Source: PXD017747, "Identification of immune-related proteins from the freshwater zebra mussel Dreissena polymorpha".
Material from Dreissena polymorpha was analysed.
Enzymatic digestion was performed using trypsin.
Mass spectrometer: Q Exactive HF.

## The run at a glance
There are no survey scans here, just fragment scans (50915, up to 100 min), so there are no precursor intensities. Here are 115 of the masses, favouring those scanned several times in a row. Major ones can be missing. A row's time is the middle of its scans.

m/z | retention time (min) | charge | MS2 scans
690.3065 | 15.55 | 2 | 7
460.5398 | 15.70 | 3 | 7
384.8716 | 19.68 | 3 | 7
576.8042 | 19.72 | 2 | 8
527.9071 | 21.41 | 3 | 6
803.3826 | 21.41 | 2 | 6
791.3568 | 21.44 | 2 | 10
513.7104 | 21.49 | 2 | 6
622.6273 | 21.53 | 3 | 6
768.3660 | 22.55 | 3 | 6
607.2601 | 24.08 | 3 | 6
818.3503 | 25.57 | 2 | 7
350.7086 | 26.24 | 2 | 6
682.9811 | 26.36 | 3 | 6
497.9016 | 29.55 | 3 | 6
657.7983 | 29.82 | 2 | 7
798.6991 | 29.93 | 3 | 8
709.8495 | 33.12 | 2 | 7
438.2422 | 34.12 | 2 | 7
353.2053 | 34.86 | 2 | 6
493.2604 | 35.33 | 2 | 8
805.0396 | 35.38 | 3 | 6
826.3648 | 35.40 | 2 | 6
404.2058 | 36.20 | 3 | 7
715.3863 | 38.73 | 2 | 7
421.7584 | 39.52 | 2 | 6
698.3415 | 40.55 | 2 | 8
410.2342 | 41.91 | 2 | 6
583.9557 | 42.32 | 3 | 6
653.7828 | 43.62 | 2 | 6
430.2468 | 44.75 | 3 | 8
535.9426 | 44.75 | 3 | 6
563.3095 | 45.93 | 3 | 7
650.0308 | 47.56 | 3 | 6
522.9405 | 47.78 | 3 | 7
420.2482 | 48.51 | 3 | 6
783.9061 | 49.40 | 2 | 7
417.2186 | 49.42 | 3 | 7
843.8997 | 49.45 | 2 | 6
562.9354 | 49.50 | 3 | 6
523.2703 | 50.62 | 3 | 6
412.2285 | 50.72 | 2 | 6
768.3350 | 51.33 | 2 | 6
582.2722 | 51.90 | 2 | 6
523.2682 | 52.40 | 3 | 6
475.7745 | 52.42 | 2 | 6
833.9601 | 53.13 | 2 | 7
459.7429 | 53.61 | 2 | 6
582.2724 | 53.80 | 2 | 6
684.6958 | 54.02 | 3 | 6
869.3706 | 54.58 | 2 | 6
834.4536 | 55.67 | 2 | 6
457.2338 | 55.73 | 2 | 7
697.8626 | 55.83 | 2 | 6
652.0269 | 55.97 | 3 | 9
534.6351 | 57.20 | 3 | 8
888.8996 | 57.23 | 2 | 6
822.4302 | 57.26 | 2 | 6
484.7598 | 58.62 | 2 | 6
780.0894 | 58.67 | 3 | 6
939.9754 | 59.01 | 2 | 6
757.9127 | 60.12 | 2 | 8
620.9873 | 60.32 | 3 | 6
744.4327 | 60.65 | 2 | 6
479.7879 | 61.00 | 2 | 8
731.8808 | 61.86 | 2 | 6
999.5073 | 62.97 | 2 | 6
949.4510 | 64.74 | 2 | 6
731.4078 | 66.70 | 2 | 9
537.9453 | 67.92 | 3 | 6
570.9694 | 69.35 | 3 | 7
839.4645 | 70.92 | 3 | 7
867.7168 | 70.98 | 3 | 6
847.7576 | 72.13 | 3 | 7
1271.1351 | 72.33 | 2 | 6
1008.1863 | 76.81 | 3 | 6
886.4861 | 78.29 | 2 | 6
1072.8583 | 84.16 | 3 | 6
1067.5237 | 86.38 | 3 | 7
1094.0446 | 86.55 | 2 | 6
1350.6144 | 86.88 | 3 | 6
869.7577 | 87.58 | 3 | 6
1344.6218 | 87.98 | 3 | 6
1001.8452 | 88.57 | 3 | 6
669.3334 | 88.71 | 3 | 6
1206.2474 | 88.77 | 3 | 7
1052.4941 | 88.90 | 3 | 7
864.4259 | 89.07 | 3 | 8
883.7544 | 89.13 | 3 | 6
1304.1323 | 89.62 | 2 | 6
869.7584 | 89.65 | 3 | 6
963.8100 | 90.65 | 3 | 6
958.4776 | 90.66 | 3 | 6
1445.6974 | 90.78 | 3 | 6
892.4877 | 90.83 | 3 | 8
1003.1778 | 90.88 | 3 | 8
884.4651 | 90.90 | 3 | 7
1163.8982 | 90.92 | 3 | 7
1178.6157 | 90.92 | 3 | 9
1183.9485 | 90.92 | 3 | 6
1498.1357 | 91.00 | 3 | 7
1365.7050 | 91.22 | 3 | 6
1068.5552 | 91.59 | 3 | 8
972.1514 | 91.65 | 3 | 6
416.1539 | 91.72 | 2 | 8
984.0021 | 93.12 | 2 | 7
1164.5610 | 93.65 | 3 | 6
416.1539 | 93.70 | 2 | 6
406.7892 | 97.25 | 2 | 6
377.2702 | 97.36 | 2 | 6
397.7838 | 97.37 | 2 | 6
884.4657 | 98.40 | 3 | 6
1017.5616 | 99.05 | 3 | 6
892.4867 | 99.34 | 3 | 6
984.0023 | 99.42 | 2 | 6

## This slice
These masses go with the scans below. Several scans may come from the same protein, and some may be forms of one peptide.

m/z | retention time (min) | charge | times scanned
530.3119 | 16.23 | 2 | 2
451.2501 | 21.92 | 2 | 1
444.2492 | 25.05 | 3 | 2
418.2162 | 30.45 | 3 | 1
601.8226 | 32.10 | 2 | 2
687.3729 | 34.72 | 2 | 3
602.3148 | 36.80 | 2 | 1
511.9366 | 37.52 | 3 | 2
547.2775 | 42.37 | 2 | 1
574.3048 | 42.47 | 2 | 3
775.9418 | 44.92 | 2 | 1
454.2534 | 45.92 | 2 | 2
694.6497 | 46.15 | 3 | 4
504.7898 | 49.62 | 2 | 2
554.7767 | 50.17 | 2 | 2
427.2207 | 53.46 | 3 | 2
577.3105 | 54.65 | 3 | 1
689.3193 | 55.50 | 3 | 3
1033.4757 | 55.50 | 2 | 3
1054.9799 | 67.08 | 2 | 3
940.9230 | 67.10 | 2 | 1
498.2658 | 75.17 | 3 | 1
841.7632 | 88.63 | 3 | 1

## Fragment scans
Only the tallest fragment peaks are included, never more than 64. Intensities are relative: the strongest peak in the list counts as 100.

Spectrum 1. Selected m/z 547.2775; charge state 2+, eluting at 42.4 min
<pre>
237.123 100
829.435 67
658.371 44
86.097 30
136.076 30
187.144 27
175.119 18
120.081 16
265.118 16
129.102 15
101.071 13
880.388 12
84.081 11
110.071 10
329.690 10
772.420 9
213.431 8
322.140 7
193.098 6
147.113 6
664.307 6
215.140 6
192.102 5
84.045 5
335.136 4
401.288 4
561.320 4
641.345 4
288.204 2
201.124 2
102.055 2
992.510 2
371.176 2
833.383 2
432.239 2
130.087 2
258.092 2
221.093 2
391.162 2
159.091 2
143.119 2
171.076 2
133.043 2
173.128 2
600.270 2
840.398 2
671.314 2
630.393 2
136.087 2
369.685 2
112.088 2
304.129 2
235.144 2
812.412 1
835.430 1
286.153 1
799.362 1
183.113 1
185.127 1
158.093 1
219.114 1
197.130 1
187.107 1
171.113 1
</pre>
Ions assigned:
mz,ion
86.097,imm. L/I
112.088,imm. R-NH3
133.043,imm. C(cam)
136.076,imm. Y
158.093,y1-NH3
175.119,y1
193.098,int(YG-CO)
221.093,int(YG)
237.123,a2
258.092,int(PC[+57.0215])
265.118,b2
288.204,y2
304.129,b3-H2O
322.140,b3
329.690,y5++
335.136,int(YGN)
371.176,int(PC[+57.0215]L)
401.288,y3
561.320,y4
641.345,y5-NH3
658.371,y5
772.420,y6
812.412,y7-NH3
829.435,y7
992.510,y8
Peptide: TYGNPC[+57.0215]LLR (0.99)
Protein: Kazal-like domain-containing protein (DPMN_037647, A0A9D4MEX0)

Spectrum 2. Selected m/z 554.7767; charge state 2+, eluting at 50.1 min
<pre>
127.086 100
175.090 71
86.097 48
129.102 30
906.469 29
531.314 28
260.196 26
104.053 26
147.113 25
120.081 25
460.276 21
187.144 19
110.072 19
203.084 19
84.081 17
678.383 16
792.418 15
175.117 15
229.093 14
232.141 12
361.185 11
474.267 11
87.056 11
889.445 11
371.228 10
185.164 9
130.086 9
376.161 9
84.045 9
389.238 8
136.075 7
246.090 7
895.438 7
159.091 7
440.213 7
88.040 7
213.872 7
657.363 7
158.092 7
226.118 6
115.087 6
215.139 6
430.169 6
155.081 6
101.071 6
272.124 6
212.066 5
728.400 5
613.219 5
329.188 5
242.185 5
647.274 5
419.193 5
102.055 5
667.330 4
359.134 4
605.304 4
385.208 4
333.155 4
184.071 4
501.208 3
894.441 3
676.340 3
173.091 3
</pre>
Ions assigned:
mz,ion
84.045,imm. E-H2O
84.081,imm. K-NH3
86.097,imm. L/I
87.056,imm. N
102.055,imm. E
104.053,imm. M
120.081,imm. F
129.102,y1-H2O
130.086,y1-NH3
147.113,y1
175.090,a2
203.084,b2
229.093,int(NN)
242.185,y2-H2O
246.090,int(MN)
260.196,y2
272.124,int(AAE)
333.155,int(NFA)
371.228,y3-H2O
376.161,int(NNF)
385.208,int(AAEL)
389.238,y3
419.193,int(FAAE)
460.276,y4
531.314,y5
678.383,y6
792.418,y7
889.445,y8-NH3
906.469,y8
Peptide: AMNNFAAELK (0.99)
Protein: NTR domain-containing protein (DPMN_172131, A0A9D4E2J1)

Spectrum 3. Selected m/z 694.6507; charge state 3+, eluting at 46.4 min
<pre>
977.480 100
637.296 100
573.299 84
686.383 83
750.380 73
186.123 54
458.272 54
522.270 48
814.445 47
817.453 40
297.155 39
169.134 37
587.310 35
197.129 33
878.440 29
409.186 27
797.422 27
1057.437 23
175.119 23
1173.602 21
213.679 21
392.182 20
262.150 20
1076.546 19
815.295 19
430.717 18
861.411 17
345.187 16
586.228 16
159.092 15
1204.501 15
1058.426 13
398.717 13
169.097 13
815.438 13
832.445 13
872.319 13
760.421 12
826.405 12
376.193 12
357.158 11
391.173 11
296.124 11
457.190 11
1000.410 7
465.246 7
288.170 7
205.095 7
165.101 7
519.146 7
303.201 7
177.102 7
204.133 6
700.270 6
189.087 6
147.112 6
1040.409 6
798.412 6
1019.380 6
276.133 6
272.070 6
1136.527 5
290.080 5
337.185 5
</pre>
Ions assigned:
mz,ion
169.097,b2-NH3
175.119,y1
186.123,b2
205.095,y3++
262.150,y2
297.155,int(PAQ)
337.185,b4-NH3
345.187,y3-CH4SO
391.173,y3-H2O
409.186,y3
430.717,y7-H2O++
458.272,y4-CH4SO
465.246,b5-NH3
519.146,int(C[+57.0215]END)
522.270,y4
573.299,y5-CH4SO
586.228,int(PAQC[+57.0215]E)
637.296,y5
686.383,y6-CH4SO
700.270,int(PAQC[+57.0215]EN)
750.380,y6
814.445,y7-CH4SO
861.411,y7-NH3
878.440,y7
1000.410,b9
1040.409,b10-NH3
1057.437,b10
1204.501,b11
Peptide: GKPAQC[+57.0215]ENDGFQIDIM[+15.9949]SR (0.99)
Protein: Uncharacterized protein (DPMN_145644, A0A9D4J1D9)

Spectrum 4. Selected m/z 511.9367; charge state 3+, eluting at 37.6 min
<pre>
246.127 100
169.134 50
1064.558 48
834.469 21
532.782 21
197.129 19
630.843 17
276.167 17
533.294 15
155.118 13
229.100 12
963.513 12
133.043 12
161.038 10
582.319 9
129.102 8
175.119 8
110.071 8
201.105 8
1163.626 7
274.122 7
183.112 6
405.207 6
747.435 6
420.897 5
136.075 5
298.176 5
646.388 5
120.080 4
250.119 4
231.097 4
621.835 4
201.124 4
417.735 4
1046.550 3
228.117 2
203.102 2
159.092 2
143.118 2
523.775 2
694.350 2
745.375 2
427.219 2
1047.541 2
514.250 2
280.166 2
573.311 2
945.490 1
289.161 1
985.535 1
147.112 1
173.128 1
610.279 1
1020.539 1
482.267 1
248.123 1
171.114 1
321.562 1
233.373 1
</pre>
Ions assigned:
mz,ion
133.043,a1
169.134,int(PV-CO)
173.128,int(VT-CO)
175.119,y1
183.112,int(VT-H2O)
197.129,int(PV)
201.124,int(VT)
203.102,int(TE-CO)
231.097,int(TE)
246.127,a2
274.122,b2
276.167,y2
280.166,int(PVT-H2O)
298.176,int(PVT)
405.207,y3
417.735,y7++
420.897,y11+++
427.219,int(PVTE)
514.250,int(PVTES)
523.775,y9-H2O++
532.782,y9++
573.311,y10-H2O++
582.319,y10++
621.835,y11-H2O++
630.843,y11++
646.388,y5
747.435,y6
834.469,y7
963.513,y8
1046.550,y9-H2O
1047.541,y9-NH3
1064.558,y9
1163.626,y10
Peptide: C[+57.0215]LPVTESTLKETR (0.99)
Protein: Uncharacterized protein (DPMN_145644, A0A9D4J1D9)

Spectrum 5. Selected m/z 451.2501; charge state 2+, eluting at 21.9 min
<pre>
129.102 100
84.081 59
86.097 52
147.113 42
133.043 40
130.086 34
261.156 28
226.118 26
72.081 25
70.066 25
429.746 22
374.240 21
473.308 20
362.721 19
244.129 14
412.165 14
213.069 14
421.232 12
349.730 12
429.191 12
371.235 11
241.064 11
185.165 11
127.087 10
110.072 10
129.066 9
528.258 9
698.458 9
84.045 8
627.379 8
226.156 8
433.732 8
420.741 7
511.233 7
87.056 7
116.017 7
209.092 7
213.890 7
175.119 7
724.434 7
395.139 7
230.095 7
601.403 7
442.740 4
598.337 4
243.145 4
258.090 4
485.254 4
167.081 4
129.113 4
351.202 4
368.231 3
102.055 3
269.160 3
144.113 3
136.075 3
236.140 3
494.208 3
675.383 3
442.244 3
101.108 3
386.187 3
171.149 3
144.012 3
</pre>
Ions assigned:
mz,ion
70.066,imm. P
72.081,imm. V
84.081,imm. K-NH3
86.097,imm. L/I
87.056,imm. N
101.108,imm. K
129.102,y1-H2O
130.086,y1-NH3
133.043,imm. C(cam)
147.113,y1
243.145,y2-H2O
244.129,y2-NH3
261.156,y2
349.730,y6++
374.240,y3
412.165,b3-NH3
429.191,b3
442.244,precursor-H2O++
442.740,precursor-NH3++
473.308,y4
511.233,b4-NH3
528.258,b4
601.403,y5
698.458,y6
Peptide: [+43.0058]-C[+57.0215]PKVLNK (0.55); C[+57.0215]PK[+43.0058]VLNK (0.35)
Protein: Uncharacterized protein (DPMN_145644, A0A9D4J1D9)

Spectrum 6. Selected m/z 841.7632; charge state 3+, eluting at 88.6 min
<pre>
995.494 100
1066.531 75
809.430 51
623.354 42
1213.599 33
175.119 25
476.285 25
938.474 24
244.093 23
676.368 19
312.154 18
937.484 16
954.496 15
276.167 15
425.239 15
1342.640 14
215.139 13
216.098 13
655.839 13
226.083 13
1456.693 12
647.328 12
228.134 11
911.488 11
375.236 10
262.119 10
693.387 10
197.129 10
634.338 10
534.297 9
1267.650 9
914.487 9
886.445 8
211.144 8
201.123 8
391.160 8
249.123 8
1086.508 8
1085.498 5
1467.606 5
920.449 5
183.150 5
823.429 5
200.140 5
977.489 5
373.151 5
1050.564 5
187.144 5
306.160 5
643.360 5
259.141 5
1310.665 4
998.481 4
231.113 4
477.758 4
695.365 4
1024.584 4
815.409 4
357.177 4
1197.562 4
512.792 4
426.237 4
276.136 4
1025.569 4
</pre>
Ions assigned:
mz,ion
175.119,y1
183.150,a2
197.129,int(PV)
200.140,int(NI-CO)
201.123,int(TV)
211.144,b2
216.098,int(NE-CO)
226.083,int(NE-H2O)
228.134,int(NI)
231.113,int(FT-H2O)
244.093,int(NE)
249.123,int(FT)
259.141,y2-NH3
262.119,int(FN)
276.136,int(FAG)
276.167,y2
312.154,int(PVD)
357.177,int(INE)
373.151,int(GEW)
375.236,y3
391.160,int(NEF)
425.239,b4
476.285,y4
477.758,b8++
534.297,b9++
623.354,y5
643.360,int(PK[+43.0058]FNI)
647.328,b11-NH3++
655.839,b11++
676.368,b6-NH3
693.387,b6
809.430,y6
823.429,b7-NH3
937.484,b8-NH3
938.474,y7
954.496,b8
977.489,y8-H2O
995.494,y8
1050.564,b9-NH3
1066.531,y9
1213.599,y10
1310.665,b11
1342.640,y11
1456.693,y12
Peptide: IPVDPK[+43.0058]FNINEFAGEWFTVTR (0.90)
Protein: Uncharacterized protein (DPMN_145644, A0A9D4J1D9)

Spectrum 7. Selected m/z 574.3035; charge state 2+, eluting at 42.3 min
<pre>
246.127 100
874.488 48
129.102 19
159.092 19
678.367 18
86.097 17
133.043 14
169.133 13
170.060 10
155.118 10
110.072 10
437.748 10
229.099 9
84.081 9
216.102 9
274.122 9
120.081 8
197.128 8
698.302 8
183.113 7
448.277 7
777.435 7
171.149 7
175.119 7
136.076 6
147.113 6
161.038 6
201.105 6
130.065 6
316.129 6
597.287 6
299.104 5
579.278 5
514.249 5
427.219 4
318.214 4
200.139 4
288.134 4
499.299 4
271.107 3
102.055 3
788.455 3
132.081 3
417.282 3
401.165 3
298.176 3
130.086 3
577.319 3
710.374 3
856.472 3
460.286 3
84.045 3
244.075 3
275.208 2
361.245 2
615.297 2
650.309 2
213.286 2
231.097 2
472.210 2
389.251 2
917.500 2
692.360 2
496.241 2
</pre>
Against scan 4, this peptide measures about 386.20 Da lighter. Recurring here: scan 4's b2. Shifted by that mass: scan 4's y6 to 361.245 (y3 here), y7 to 448.277 (y4 here), y8 to 577.319 (y5 here), y9 to 678.367 (y6 here), y10 to 777.435 (y7 here).
Ions assigned:
mz,ion
84.045,imm. E-H2O
84.081,imm. K-NH3
86.097,imm. L/I
102.055,imm. E
129.102,y1-H2O
130.086,y1-NH3
133.043,a1
147.113,y1
169.133,int(PV-CO)
197.128,int(PV)
231.097,int(TE)
246.127,a2
274.122,b2
298.176,int(PVT)
361.245,y3
427.219,int(PVTE)
437.748,y8++
448.277,y4
514.249,int(PVTES)
577.319,y5
615.297,int(PVTEST)
678.367,y6
777.435,y7
856.472,y8-H2O
874.488,y8
Peptide: C[+57.0215]LPVTESTLK (0.99)
Protein: Uncharacterized protein (DPMN_145644, A0A9D4J1D9)

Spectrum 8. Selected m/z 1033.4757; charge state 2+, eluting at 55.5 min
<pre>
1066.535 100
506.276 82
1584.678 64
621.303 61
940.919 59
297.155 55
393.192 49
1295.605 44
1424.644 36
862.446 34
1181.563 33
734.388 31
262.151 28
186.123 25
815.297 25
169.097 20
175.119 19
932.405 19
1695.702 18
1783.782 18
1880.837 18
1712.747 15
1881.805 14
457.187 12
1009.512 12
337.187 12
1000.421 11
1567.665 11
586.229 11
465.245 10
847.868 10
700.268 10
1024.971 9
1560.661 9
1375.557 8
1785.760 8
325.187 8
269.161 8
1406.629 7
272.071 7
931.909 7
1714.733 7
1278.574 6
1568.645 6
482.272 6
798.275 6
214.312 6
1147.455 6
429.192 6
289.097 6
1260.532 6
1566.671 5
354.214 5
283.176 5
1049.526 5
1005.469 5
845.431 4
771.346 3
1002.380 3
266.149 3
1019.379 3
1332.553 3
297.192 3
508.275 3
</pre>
Compared with scan 3, this peptide measures about 15.99 Da lighter. The peaks in common include that scan's b2, b9, y1 and y2. Shifted by that mass: scan 3's y3 to 393.192, y4 to 506.276, y5 to 621.303, y6 to 734.388, y7 to 862.446.
Ions assigned:
mz,ion
169.097,b2-NH3
175.119,y1
186.123,b2
262.151,y2
266.149,b3-NH3
283.176,b3
289.097,int(QC[+57.0215])
297.155,int(PAQ)
297.192,int(KPA)
337.187,b4-NH3
354.214,b4
393.192,y3
457.187,int(PAQC[+57.0215])
465.245,b5-NH3
482.272,b5
506.276,y4
586.229,int(PAQC[+57.0215]E)
621.303,y5
700.268,int(PAQC[+57.0215]EN)
734.388,y6
771.346,b7
847.868,y14-H2O++
862.446,y7
931.909,y16-H2O++
932.405,y16-NH3++
940.919,y16++
1000.421,b9
1009.512,y8
1024.971,precursor-NH3++
1066.535,y9
1181.563,y10
1278.574,y11-NH3
1295.605,y11
1332.553,b12
1406.629,y12-H2O
1424.644,y12
1560.661,b14
1566.671,y13-H2O
1567.665,y13-NH3
1584.678,y13
1695.702,y14-NH3
1712.747,y14
1783.782,y15
1880.837,y16
Peptide: GKPAQC[+57.0215]ENDGFQIDIMSR (0.99)
Protein: Uncharacterized protein (DPMN_145644, A0A9D4J1D9)

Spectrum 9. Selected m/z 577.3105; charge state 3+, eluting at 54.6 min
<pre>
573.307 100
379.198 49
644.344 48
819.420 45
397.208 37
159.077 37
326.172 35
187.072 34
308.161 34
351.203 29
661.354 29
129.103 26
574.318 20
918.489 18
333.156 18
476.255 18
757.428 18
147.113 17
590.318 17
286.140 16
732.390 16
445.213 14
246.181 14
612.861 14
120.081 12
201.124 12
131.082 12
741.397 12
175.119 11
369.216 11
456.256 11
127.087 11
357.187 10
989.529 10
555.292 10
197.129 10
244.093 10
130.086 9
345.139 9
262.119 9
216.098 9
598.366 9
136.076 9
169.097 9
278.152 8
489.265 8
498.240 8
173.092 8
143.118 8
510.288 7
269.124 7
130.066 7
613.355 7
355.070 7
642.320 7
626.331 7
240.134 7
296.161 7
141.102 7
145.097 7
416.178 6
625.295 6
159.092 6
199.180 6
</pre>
Ions assigned:
mz,ion
129.103,y1-H2O
130.086,y1-NH3
147.113,y1
159.077,a2
187.072,b2
246.181,y2
286.140,b3
345.139,int(TNE)
357.187,int(AK[+43.0058]N)
416.178,int(ATNE)
456.256,b9++
489.265,y4
590.318,y5
625.295,b6-NH3
642.320,b6
661.354,y6
732.390,y7
741.397,b7
819.420,y8
918.489,y9
989.529,y10
Peptide: DAVAK[+43.0058]NVAVSAATNEVK (0.90)
Protein: Uncharacterized protein (DPMN_145644, A0A9D4J1D9)

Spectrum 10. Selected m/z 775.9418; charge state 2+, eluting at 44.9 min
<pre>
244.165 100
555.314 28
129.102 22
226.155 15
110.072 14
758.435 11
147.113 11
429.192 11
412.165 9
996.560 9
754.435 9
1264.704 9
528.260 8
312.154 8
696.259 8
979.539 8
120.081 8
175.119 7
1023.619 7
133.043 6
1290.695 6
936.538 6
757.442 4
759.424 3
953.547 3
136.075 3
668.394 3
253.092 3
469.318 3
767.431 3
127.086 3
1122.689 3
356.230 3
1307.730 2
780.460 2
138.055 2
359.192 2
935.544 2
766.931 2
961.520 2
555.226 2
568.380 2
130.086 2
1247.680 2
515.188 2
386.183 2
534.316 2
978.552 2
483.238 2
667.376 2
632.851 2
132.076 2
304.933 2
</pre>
Ions assigned:
mz,ion
129.102,y1-H2O
130.086,y1-NH3
133.043,a1
147.113,y1
226.155,y2-H2O
244.165,y2
312.154,int(PVD)
356.230,int(LNK)
359.192,y3
412.165,b3-NH3
429.192,b3
528.260,b4
555.314,y5
668.394,y6
766.931,precursor-H2O++
767.431,precursor-NH3++
978.552,b8-H2O
979.539,b8-NH3
996.560,b8
1023.619,y9
1122.689,y10
1290.695,b11-NH3
Peptide: C[+57.0215]PK[+43.0058]VLNKIPVDPK (0.80); [+43.0058]-C[+57.0215]PKVLNKIPVDPK (0.10)
Protein: Uncharacterized protein (DPMN_145644, A0A9D4J1D9)

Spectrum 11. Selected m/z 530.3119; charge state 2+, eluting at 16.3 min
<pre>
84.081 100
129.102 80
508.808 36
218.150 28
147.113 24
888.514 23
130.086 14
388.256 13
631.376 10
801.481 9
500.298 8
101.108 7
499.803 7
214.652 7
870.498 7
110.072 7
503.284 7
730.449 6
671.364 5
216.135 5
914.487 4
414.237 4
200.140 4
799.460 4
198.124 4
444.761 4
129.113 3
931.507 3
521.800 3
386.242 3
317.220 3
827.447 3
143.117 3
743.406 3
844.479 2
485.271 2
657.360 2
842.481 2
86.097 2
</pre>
Ions assigned: no ion series assigned
Peptide: unidentified

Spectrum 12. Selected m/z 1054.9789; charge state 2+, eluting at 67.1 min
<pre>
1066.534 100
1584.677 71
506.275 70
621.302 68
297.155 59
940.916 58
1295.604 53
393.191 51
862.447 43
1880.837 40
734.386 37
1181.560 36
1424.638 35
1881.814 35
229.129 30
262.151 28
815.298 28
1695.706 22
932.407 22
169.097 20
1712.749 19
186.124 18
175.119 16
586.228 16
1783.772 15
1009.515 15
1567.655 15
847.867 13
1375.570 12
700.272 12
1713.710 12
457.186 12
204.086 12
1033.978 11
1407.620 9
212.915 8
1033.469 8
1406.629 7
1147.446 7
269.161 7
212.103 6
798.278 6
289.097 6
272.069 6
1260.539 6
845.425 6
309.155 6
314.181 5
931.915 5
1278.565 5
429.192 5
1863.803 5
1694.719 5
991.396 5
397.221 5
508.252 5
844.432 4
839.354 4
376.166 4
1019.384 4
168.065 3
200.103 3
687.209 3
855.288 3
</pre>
Against scan 8, the neutral mass is about 43.01 Da heavier. Recurring here: scan 8's y10, y11, y12, y13, y14, y15, y16 and y16++. Moved by the same mass: scan 8's b2 to 229.129, b4 to 397.221, b12 to 1375.570.
Ions assigned:
mz,ion
169.097,int(PA)
175.119,y1
200.103,int(AQ)
212.103,b2-NH3
229.129,b2
262.151,y2
269.161,int(K[+43.0058]P)
289.097,int(QC[+57.0215])
297.155,int(PAQ)
309.155,b3-NH3
376.166,y3-NH3
393.191,y3
397.221,b4
457.186,int(PAQC[+57.0215])
506.275,y4
508.252,b5-NH3
586.228,int(PAQC[+57.0215]E)
621.302,y5
700.272,int(PAQC[+57.0215]EN)
734.386,y6
844.432,y7-H2O
845.425,y7-NH3
847.867,y14-H2O++
862.447,y7
931.915,y16-H2O++
932.407,y16-NH3++
940.916,y16++
1009.515,y8
1066.534,y9
1181.560,y10
1295.604,y11
1375.570,b12
1406.629,y12-H2O
1407.620,y12-NH3
1424.638,y12
1567.655,y13-NH3
1584.677,y13
1694.719,y14-H2O
1695.706,y14-NH3
1712.749,y14
1783.772,y15
1863.803,y16-NH3
1880.837,y16
Peptide: GK[+43.0058]PAQC[+57.0215]ENDGFQIDIMSR (0.85); [+43.0058]-GKPAQC[+57.0215]ENDGFQIDIMSR (0.05)
Protein: Uncharacterized protein (DPMN_145644, A0A9D4J1D9)

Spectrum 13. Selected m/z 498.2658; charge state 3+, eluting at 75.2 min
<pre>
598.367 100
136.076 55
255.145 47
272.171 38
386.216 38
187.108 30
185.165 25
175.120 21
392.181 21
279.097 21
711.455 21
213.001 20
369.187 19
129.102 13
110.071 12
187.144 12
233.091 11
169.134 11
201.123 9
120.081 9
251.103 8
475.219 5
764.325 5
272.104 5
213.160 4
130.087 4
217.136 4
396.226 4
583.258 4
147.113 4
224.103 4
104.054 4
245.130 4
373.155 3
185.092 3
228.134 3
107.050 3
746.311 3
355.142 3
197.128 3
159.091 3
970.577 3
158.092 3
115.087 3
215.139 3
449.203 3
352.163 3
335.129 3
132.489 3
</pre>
Ions assigned:
mz,ion
104.054,imm. M
136.076,imm. Y
158.092,y1-NH3
175.120,y1
185.165,int(LV-CO)
187.144,int(TL-CO)
197.128,int(TL-H2O)
213.160,int(LV)
215.139,int(TL)
217.136,int(LM-CO)
228.134,int(IN)
245.130,int(LM)
251.103,a2
255.145,y2-NH3
272.171,y2
279.097,b2
369.187,y3-NH3
386.216,y3
392.181,b3
598.367,y5
711.455,y6
764.325,b7-H2O
970.577,y9
Peptide: YDLMGTTLVINPR (0.99)
Protein: NTR domain-containing protein (DPMN_172131, A0A9D4E2J1)

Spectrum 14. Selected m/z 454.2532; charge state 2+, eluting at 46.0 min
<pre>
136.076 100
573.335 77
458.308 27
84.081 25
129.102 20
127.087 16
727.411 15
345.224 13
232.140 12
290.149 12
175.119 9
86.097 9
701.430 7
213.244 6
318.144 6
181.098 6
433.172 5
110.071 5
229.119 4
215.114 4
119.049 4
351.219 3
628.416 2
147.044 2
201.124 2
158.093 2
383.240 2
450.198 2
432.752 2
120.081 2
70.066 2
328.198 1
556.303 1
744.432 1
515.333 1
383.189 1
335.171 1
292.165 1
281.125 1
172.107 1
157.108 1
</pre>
Ions assigned:
mz,ion
84.081,imm. K-NH3
86.097,imm. L/I
136.076,imm. Y
157.108,y1-H2O
158.093,y1-NH3
175.119,y1
201.124,int(DL-CO)
215.114,y2-NH3
229.119,int(DL)
232.140,y2
318.144,b2-NH3
328.198,y3-NH3
335.171,b2
345.224,y3
351.219,y6++
433.172,b3-NH3
450.198,b3
458.308,y4
556.303,y5-NH3
573.335,y5
701.430,y6
Peptide: [+43.0058]-YKDLLGR (0.45); YK[+43.0058]DLLGR (0.40)
Protein: NTR domain-containing protein (DPMN_172131, A0A9D4E2J1)

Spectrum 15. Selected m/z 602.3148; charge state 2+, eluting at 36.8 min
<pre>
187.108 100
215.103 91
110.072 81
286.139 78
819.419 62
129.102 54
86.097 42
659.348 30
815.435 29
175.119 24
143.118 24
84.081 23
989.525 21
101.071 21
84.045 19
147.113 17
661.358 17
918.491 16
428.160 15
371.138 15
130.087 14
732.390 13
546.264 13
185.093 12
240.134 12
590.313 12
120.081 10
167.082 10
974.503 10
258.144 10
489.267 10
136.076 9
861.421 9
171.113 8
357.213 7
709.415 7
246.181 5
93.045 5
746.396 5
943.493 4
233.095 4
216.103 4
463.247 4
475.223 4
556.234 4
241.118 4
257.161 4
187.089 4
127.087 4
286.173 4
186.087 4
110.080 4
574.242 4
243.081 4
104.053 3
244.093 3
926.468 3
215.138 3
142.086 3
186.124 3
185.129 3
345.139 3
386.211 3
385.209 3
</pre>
Relative to scan 9, this peptide measures about 526.29 Da lighter. The peaks in common include that scan's y2, y4, y5, y6, y7, y8, y9 and y10. Shifted by that mass: scan 9's b7 to 215.103 (b2 here).
Ions assigned:
mz,ion
84.045,imm. E-H2O
84.081,imm. K-NH3
129.102,y1-H2O
130.087,y1-NH3
143.118,int(VA-CO)
147.113,y1
171.113,int(VA)
187.108,a2
215.103,b2
244.093,int(NE)
246.181,y2
258.144,a3
286.139,b3
345.139,int(TNE)
357.213,y3-H2O
385.209,b4
489.267,y4
590.313,y5
661.358,y6
732.390,y7
819.419,y8
918.491,y9
989.525,y10
Peptide: N[+0.9840]VAVSAATNEVK (0.98)
Protein: Uncharacterized protein (DPMN_145644, A0A9D4J1D9)

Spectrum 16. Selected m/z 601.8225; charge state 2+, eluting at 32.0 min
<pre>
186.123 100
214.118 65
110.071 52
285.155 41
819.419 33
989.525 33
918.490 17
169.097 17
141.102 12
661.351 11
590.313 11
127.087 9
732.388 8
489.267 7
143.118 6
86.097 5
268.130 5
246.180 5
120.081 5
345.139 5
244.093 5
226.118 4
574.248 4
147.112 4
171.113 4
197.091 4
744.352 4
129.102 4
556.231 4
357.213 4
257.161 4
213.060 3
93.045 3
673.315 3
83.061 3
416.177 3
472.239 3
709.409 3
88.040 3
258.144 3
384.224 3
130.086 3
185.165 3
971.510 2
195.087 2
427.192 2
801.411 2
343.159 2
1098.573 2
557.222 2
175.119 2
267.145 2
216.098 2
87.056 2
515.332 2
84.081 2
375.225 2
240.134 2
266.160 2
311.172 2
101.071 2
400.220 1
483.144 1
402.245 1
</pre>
Relative to scan 15, the neutral mass is about 0.98 Da lighter. Shared peaks include that scan's y2, y4, y5, y6, y7, y8, y9 and y10. Moved by the same mass: that scan's b2 to 214.118, b3 to 285.155, b4 to 384.224.
Ions assigned:
mz,ion
84.081,imm. K-NH3
87.056,a1
129.102,y1-H2O
130.086,y1-NH3
143.118,int(VA-CO)
147.112,y1
171.113,int(VA)
186.123,a2
197.091,b2-NH3
214.118,b2
216.098,int(TN)
240.134,int(AVS-H2O)
244.093,int(NE)
246.180,y2
257.161,a3
258.144,int(AVS)
267.145,b3-H2O
268.130,b3-NH3
285.155,b3
343.159,int(NEV)
345.139,int(TNE)
357.213,y3-H2O
375.225,y3
384.224,b4
416.177,int(ATNE)
472.239,y4-NH3
489.267,y4
590.313,y5
661.351,y6
732.388,y7
801.411,y8-H2O
819.419,y8
918.490,y9
971.510,y10-H2O
989.525,y10
Peptide: NVAVSAATNEVK (0.99)
Protein: Uncharacterized protein (DPMN_145644, A0A9D4J1D9)

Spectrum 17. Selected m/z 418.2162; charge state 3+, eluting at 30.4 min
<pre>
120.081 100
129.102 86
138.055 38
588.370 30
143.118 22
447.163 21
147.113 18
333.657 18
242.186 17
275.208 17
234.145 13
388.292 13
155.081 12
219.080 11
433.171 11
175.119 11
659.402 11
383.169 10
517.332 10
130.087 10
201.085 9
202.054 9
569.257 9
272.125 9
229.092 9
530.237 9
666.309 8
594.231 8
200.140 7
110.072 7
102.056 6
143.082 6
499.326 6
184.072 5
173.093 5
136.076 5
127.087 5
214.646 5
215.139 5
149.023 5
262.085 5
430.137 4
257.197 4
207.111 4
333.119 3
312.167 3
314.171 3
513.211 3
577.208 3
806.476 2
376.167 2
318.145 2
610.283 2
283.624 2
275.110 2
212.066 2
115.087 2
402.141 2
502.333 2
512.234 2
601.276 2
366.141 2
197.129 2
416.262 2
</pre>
Ions assigned:
mz,ion
102.056,imm. E
120.081,imm. F
129.102,y1-H2O
130.087,y1-NH3
147.113,y1
155.081,b2-CH4SO
219.080,b2
257.197,y2-H2O
272.125,int(AAE)
275.208,y2
314.171,int(AEL)
333.119,b3
383.169,b4-CH4SO
388.292,y3
430.137,b4-NH3
447.163,b4
499.326,y4-H2O
517.332,y4
530.237,b5-CH4SO
577.208,b5-NH3
588.370,y5
594.231,b5
601.276,b6-CH4SO
659.402,y6
806.476,y7
Peptide: AM[+15.9949]NNFAAELKK (0.99)
Protein: NTR domain-containing protein (DPMN_172131, A0A9D4E2J1)

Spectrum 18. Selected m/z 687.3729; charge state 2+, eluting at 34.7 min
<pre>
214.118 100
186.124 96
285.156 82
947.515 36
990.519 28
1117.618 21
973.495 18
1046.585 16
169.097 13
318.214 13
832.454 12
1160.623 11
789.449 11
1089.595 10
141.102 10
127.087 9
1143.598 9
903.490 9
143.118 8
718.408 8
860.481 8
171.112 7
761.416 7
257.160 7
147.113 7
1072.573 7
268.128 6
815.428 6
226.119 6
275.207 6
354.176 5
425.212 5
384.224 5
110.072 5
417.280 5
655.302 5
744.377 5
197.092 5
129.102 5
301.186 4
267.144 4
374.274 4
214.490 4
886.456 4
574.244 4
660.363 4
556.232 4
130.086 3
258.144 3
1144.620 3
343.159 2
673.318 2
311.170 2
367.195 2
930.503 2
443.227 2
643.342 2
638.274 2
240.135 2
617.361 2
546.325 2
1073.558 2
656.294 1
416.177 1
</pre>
Against scan 16, the neutral mass is about 171.10 Da heavier. Recurring here: scan 16's b2, b3, b4 and y1. Moved by the same mass: that scan's y2 to 417.280 (y3 here), y3 to 546.325 (y4 here), y4 to 660.363 (y5 here), y5 to 761.416 (y6 here), y6 to 832.454 (y7 here).
Ions assigned:
mz,ion
129.102,y1-H2O
130.086,y1-NH3
143.118,int(VA-CO)
147.113,y1
171.112,int(VA)
186.124,a2
197.092,b2-NH3
214.118,b2
240.135,int(AVS-H2O)
257.160,a3
258.144,int(AVS)
267.144,b3-H2O
268.128,b3-NH3
285.156,b3
301.186,y2-NH3
318.214,y2
343.159,int(NEV)
367.195,b4-NH3
384.224,b4
416.177,int(ATNE)
417.280,y3
546.325,y4
643.342,y5-NH3
660.363,y5
761.416,y6
815.428,y7-NH3
832.454,y7
886.456,y8-NH3
903.490,y8
973.495,y9-NH3
990.519,y9
1072.573,y10-NH3
1089.595,y10
1143.598,y11-NH3
1160.623,y11
Peptide: NVAVSAATNEVK[+43.0058]K (0.90)
Protein: Uncharacterized protein (DPMN_145644, A0A9D4J1D9)

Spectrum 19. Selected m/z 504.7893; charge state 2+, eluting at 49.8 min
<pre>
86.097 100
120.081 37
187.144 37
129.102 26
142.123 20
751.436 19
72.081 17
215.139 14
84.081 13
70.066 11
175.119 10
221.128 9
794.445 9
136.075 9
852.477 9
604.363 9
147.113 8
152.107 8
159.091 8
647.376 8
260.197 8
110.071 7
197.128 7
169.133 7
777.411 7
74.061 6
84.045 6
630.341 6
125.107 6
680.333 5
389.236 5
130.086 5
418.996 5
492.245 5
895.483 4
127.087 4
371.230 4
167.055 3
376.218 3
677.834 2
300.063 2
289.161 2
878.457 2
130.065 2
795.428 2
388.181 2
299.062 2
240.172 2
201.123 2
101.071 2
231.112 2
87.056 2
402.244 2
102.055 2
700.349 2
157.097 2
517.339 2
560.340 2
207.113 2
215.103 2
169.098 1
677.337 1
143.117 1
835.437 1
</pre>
Ions assigned:
mz,ion
74.061,imm. T
84.045,imm. E-H2O
84.081,imm. K-NH3
86.097,imm. L/I
102.055,imm. E
120.081,imm. F
129.102,y1-H2O
130.086,y1-NH3
147.113,y1
187.144,a2
197.128,b2-H2O
215.139,b2
260.197,y2
371.230,y3-H2O
388.181,int(SK[+43.0058]E)
389.236,y3
560.340,y4
630.341,y5-NH3
647.376,y5
777.411,y6-NH3
794.445,y6
878.457,y7-NH3
895.483,y7
Peptide: LTFSK[+43.0058]ELK (0.90)
Protein: Uncharacterized protein (DPMN_105051, A0A9D4H8V6)

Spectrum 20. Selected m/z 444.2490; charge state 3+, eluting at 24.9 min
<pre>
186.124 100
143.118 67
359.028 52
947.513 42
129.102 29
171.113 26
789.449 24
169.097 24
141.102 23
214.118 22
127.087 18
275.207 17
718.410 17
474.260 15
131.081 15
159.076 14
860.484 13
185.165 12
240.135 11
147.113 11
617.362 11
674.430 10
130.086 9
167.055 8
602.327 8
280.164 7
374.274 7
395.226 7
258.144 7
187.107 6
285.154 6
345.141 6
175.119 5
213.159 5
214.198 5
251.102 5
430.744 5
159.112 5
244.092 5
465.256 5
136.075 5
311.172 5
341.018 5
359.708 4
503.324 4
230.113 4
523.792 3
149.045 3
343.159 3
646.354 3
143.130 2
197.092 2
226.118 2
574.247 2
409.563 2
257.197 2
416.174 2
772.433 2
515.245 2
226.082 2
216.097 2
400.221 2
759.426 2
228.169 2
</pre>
Against scan 18, the neutral mass is about 43.01 Da lighter. Shared peaks include scan 18's b2, b3 and y1. Moved by the same mass: scan 18's y2 to 275.207, y3 to 374.274, y4 to 503.324, y5 to 617.362, y6 to 718.410.
Ions assigned:
mz,ion
129.102,y1-H2O
130.086,y1-NH3
131.081,int(SA-CO)
143.118,int(VA-CO)
147.113,y1
159.076,int(SA)
159.112,int(VS-CO)
169.097,int(VS-H2O)
171.113,int(VA)
186.124,a2
187.107,int(VS)
197.092,b2-NH3
214.118,b2
216.097,int(TN)
226.082,int(NE-H2O)
228.169,int(VK)
230.113,int(SAA)
240.135,int(AVS-H2O)
244.092,int(NE)
257.197,y2-H2O
258.144,int(AVS)
275.207,y2
285.154,b3
343.159,int(NEV)
345.141,int(TNE)
359.708,y6++
374.274,y3
395.226,y7++
416.174,int(ATNE)
430.744,y8++
465.256,y9-H2O++
474.260,y9++
503.324,y4
523.792,y10++
617.362,y5
718.410,y6
789.449,y7
860.484,y8
947.513,y9
Peptide: NVAVSAATNEVKK (0.99)
Protein: Uncharacterized protein (DPMN_145644, A0A9D4J1D9)

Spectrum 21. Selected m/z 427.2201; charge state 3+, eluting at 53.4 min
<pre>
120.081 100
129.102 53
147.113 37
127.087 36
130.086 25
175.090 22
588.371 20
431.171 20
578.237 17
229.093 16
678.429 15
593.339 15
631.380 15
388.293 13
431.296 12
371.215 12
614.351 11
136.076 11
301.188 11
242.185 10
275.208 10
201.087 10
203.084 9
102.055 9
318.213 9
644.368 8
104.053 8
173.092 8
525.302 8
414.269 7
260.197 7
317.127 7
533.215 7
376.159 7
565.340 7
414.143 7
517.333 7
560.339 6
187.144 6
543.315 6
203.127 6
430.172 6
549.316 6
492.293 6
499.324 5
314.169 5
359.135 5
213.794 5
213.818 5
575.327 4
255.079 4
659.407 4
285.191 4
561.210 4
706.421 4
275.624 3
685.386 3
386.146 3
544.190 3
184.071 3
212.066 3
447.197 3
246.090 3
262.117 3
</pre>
Compared with scan 2, the neutral mass is about 171.10 Da heavier. Recurring here: scan 2's b2 and y1. Moved by the same mass: scan 2's y2 to 431.296 (y3 here), y3 to 560.339 (y4 here), y4 to 631.380 (y5 here).
Ions assigned:
mz,ion
102.055,imm. E
104.053,imm. M
120.081,imm. F
129.102,y1-H2O
130.086,y1-NH3
147.113,y1
173.092,int(AE-CO)
175.090,a2
201.087,int(AE)
203.084,b2
229.093,int(NN)
246.090,int(MN)
262.117,int(NF)
285.191,int(LK[+43.0058])
301.188,y2-NH3
314.169,int(AEL)
317.127,b3
318.213,y2
376.159,int(NNF)
414.143,b4-NH3
414.269,y3-NH3
431.171,b4
431.296,y3
447.197,int(NNFA)
543.315,y4-NH3
560.339,y4
561.210,b5-NH3
578.237,b5
614.351,y5-NH3
631.380,y5
685.386,y6-NH3
Peptide: AMNNFAAELK[+43.0058]K (0.90)
Protein: NTR domain-containing protein (DPMN_172131, A0A9D4E2J1)

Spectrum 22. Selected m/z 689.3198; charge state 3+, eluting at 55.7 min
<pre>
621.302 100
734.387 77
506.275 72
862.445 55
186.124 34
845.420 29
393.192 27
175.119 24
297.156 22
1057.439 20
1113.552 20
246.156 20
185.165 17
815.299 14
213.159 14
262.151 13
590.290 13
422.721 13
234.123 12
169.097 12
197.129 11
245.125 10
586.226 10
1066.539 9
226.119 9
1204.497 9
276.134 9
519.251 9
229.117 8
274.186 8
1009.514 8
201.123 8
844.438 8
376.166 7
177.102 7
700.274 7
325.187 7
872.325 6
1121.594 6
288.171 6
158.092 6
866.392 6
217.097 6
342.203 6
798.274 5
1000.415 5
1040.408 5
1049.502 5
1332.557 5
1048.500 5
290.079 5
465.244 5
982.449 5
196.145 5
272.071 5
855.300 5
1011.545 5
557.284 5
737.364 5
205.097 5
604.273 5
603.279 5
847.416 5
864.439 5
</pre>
Same neutral mass as scan 8, at another charge and at about the same time. Recurring here: scan 8's y2, y3, y4, y5, y6, y7, y8 and y9.
Ions assigned:
mz,ion
158.092,y1-NH3
169.097,b2-NH3
175.119,y1
177.102,int(GF-CO)
186.124,b2
201.123,int(ID-CO)
205.097,int(GF)
229.117,int(ID)
245.125,y2-NH3
262.151,y2
272.071,int(C[+57.0215]E-H2O)
276.134,int(FQ)
290.079,int(C[+57.0215]E)
297.156,int(PAQ)
342.203,int(IDI)
376.166,y3-NH3
393.192,y3
422.721,y7-H2O++
465.244,b5-NH3
506.275,y4
586.226,int(PAQC[+57.0215]E)
604.273,y5-NH3
621.302,y5
700.274,int(PAQC[+57.0215]EN)
734.387,y6
844.438,y7-H2O
845.420,y7-NH3
862.445,y7
1000.415,b9
1009.514,y8
1040.408,b10-NH3
1049.502,y9-NH3
1057.439,b10
1066.539,y9
1204.497,b11
1332.557,b12
Peptide: GKPAQC[+57.0215]ENDGFQIDIMSR (0.99)
Protein: Uncharacterized protein (DPMN_145644, A0A9D4J1D9)

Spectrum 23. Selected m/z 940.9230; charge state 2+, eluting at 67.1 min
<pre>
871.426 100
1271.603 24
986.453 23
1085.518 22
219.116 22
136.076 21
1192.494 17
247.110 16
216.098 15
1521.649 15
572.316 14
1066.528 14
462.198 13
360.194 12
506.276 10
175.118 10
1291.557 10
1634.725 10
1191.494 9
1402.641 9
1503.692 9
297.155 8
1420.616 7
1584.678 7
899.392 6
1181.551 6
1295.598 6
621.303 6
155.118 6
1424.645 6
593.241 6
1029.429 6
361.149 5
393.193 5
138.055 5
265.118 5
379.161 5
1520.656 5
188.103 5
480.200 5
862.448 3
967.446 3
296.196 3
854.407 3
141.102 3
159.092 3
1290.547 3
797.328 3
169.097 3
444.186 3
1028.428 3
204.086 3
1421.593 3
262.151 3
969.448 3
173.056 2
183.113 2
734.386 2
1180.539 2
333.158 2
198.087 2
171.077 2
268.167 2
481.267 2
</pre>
Compared with scan 8, the neutral mass is about 185.11 Da lighter. The peaks in common include that scan's y5, y6, y7, y9, y10, y11, y12 and y13.
Ions assigned:
mz,ion
141.102,a2
169.097,b2
175.118,y1
262.151,y2
297.155,b3
393.193,y3
506.276,y4
621.303,y5
734.386,y6
862.448,y7
1066.528,y9
1181.551,y10
1295.598,y11
1424.645,y12
1584.678,y13
Peptide: PAQC[+57.0215]ENDGFQIDIMSR (0.99)
Protein: Uncharacterized protein (DPMN_145644, A0A9D4J1D9)

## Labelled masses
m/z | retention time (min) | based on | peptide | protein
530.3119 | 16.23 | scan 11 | unknown | -
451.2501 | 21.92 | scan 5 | [+43.0058]-C[+57.0215]PKVLNK (site uncertain) | Uncharacterized protein (A0A9D4J1D9)
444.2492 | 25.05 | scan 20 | NVAVSAATNEVKK | Uncharacterized protein (A0A9D4J1D9)
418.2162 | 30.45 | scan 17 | AM[+15.9949]NNFAAELKK | NTR domain-containing protein (A0A9D4E2J1)
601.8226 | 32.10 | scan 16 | NVAVSAATNEVK | Uncharacterized protein (A0A9D4J1D9)
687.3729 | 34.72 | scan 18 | NVAVSAATNEVK[+43.0058]K | Uncharacterized protein (A0A9D4J1D9)
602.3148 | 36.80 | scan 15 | N[+0.9840]VAVSAATNEVK | Uncharacterized protein (A0A9D4J1D9)
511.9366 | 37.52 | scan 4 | C[+57.0215]LPVTESTLKETR | Uncharacterized protein (A0A9D4J1D9)
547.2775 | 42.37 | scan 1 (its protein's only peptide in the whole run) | TYGNPC[+57.0215]LLR | Kazal-like domain-containing protein (A0A9D4MEX0) (rests on one peptide)
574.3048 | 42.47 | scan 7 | C[+57.0215]LPVTESTLK | Uncharacterized protein (A0A9D4J1D9)
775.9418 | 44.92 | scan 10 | C[+57.0215]PK[+43.0058]VLNKIPVDPK (site uncertain) | Uncharacterized protein (A0A9D4J1D9)
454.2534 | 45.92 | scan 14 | [+43.0058]-YKDLLGR (site uncertain) | NTR domain-containing protein (A0A9D4E2J1)
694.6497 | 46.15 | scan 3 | GKPAQC[+57.0215]ENDGFQIDIM[+15.9949]SR | Uncharacterized protein (A0A9D4J1D9)
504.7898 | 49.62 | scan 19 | LTFSK[+43.0058]ELK | Uncharacterized protein (A0A9D4H8V6)
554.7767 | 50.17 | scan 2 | AMNNFAAELK | NTR domain-containing protein (A0A9D4E2J1)
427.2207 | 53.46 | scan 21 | AMNNFAAELK[+43.0058]K | NTR domain-containing protein (A0A9D4E2J1)
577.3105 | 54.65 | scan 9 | DAVAK[+43.0058]NVAVSAATNEVK | Uncharacterized protein (A0A9D4J1D9)
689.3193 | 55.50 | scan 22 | GKPAQC[+57.0215]ENDGFQIDIMSR | Uncharacterized protein (A0A9D4J1D9)
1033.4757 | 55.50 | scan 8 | GKPAQC[+57.0215]ENDGFQIDIMSR | Uncharacterized protein (A0A9D4J1D9)
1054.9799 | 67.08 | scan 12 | GK[+43.0058]PAQC[+57.0215]ENDGFQIDIMSR (site uncertain) | Uncharacterized protein (A0A9D4J1D9)
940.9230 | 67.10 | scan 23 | PAQC[+57.0215]ENDGFQIDIMSR | Uncharacterized protein (A0A9D4J1D9)
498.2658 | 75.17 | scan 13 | YDLMGTTLVINPR | NTR domain-containing protein (A0A9D4E2J1)
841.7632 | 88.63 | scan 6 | IPVDPK[+43.0058]FNINEFAGEWFTVTR | Uncharacterized protein (A0A9D4J1D9)

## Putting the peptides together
- Scans 2, 13, 14, 17 and 21: 4 peptides of NTR domain-containing protein (DPMN_172131, A0A9D4E2J1). These scans cover residues 1711-1741 of its 1747 residues.
- Scans 3, 4, 5, 6, 7, 8, 9, 10, 12, 15, 16, 18, 20, 22 and 23: 10 peptides of Uncharacterized protein (DPMN_145644, A0A9D4J1D9). These scans cover residues 39-84, 121-133 and 172-189 of its 667 residues.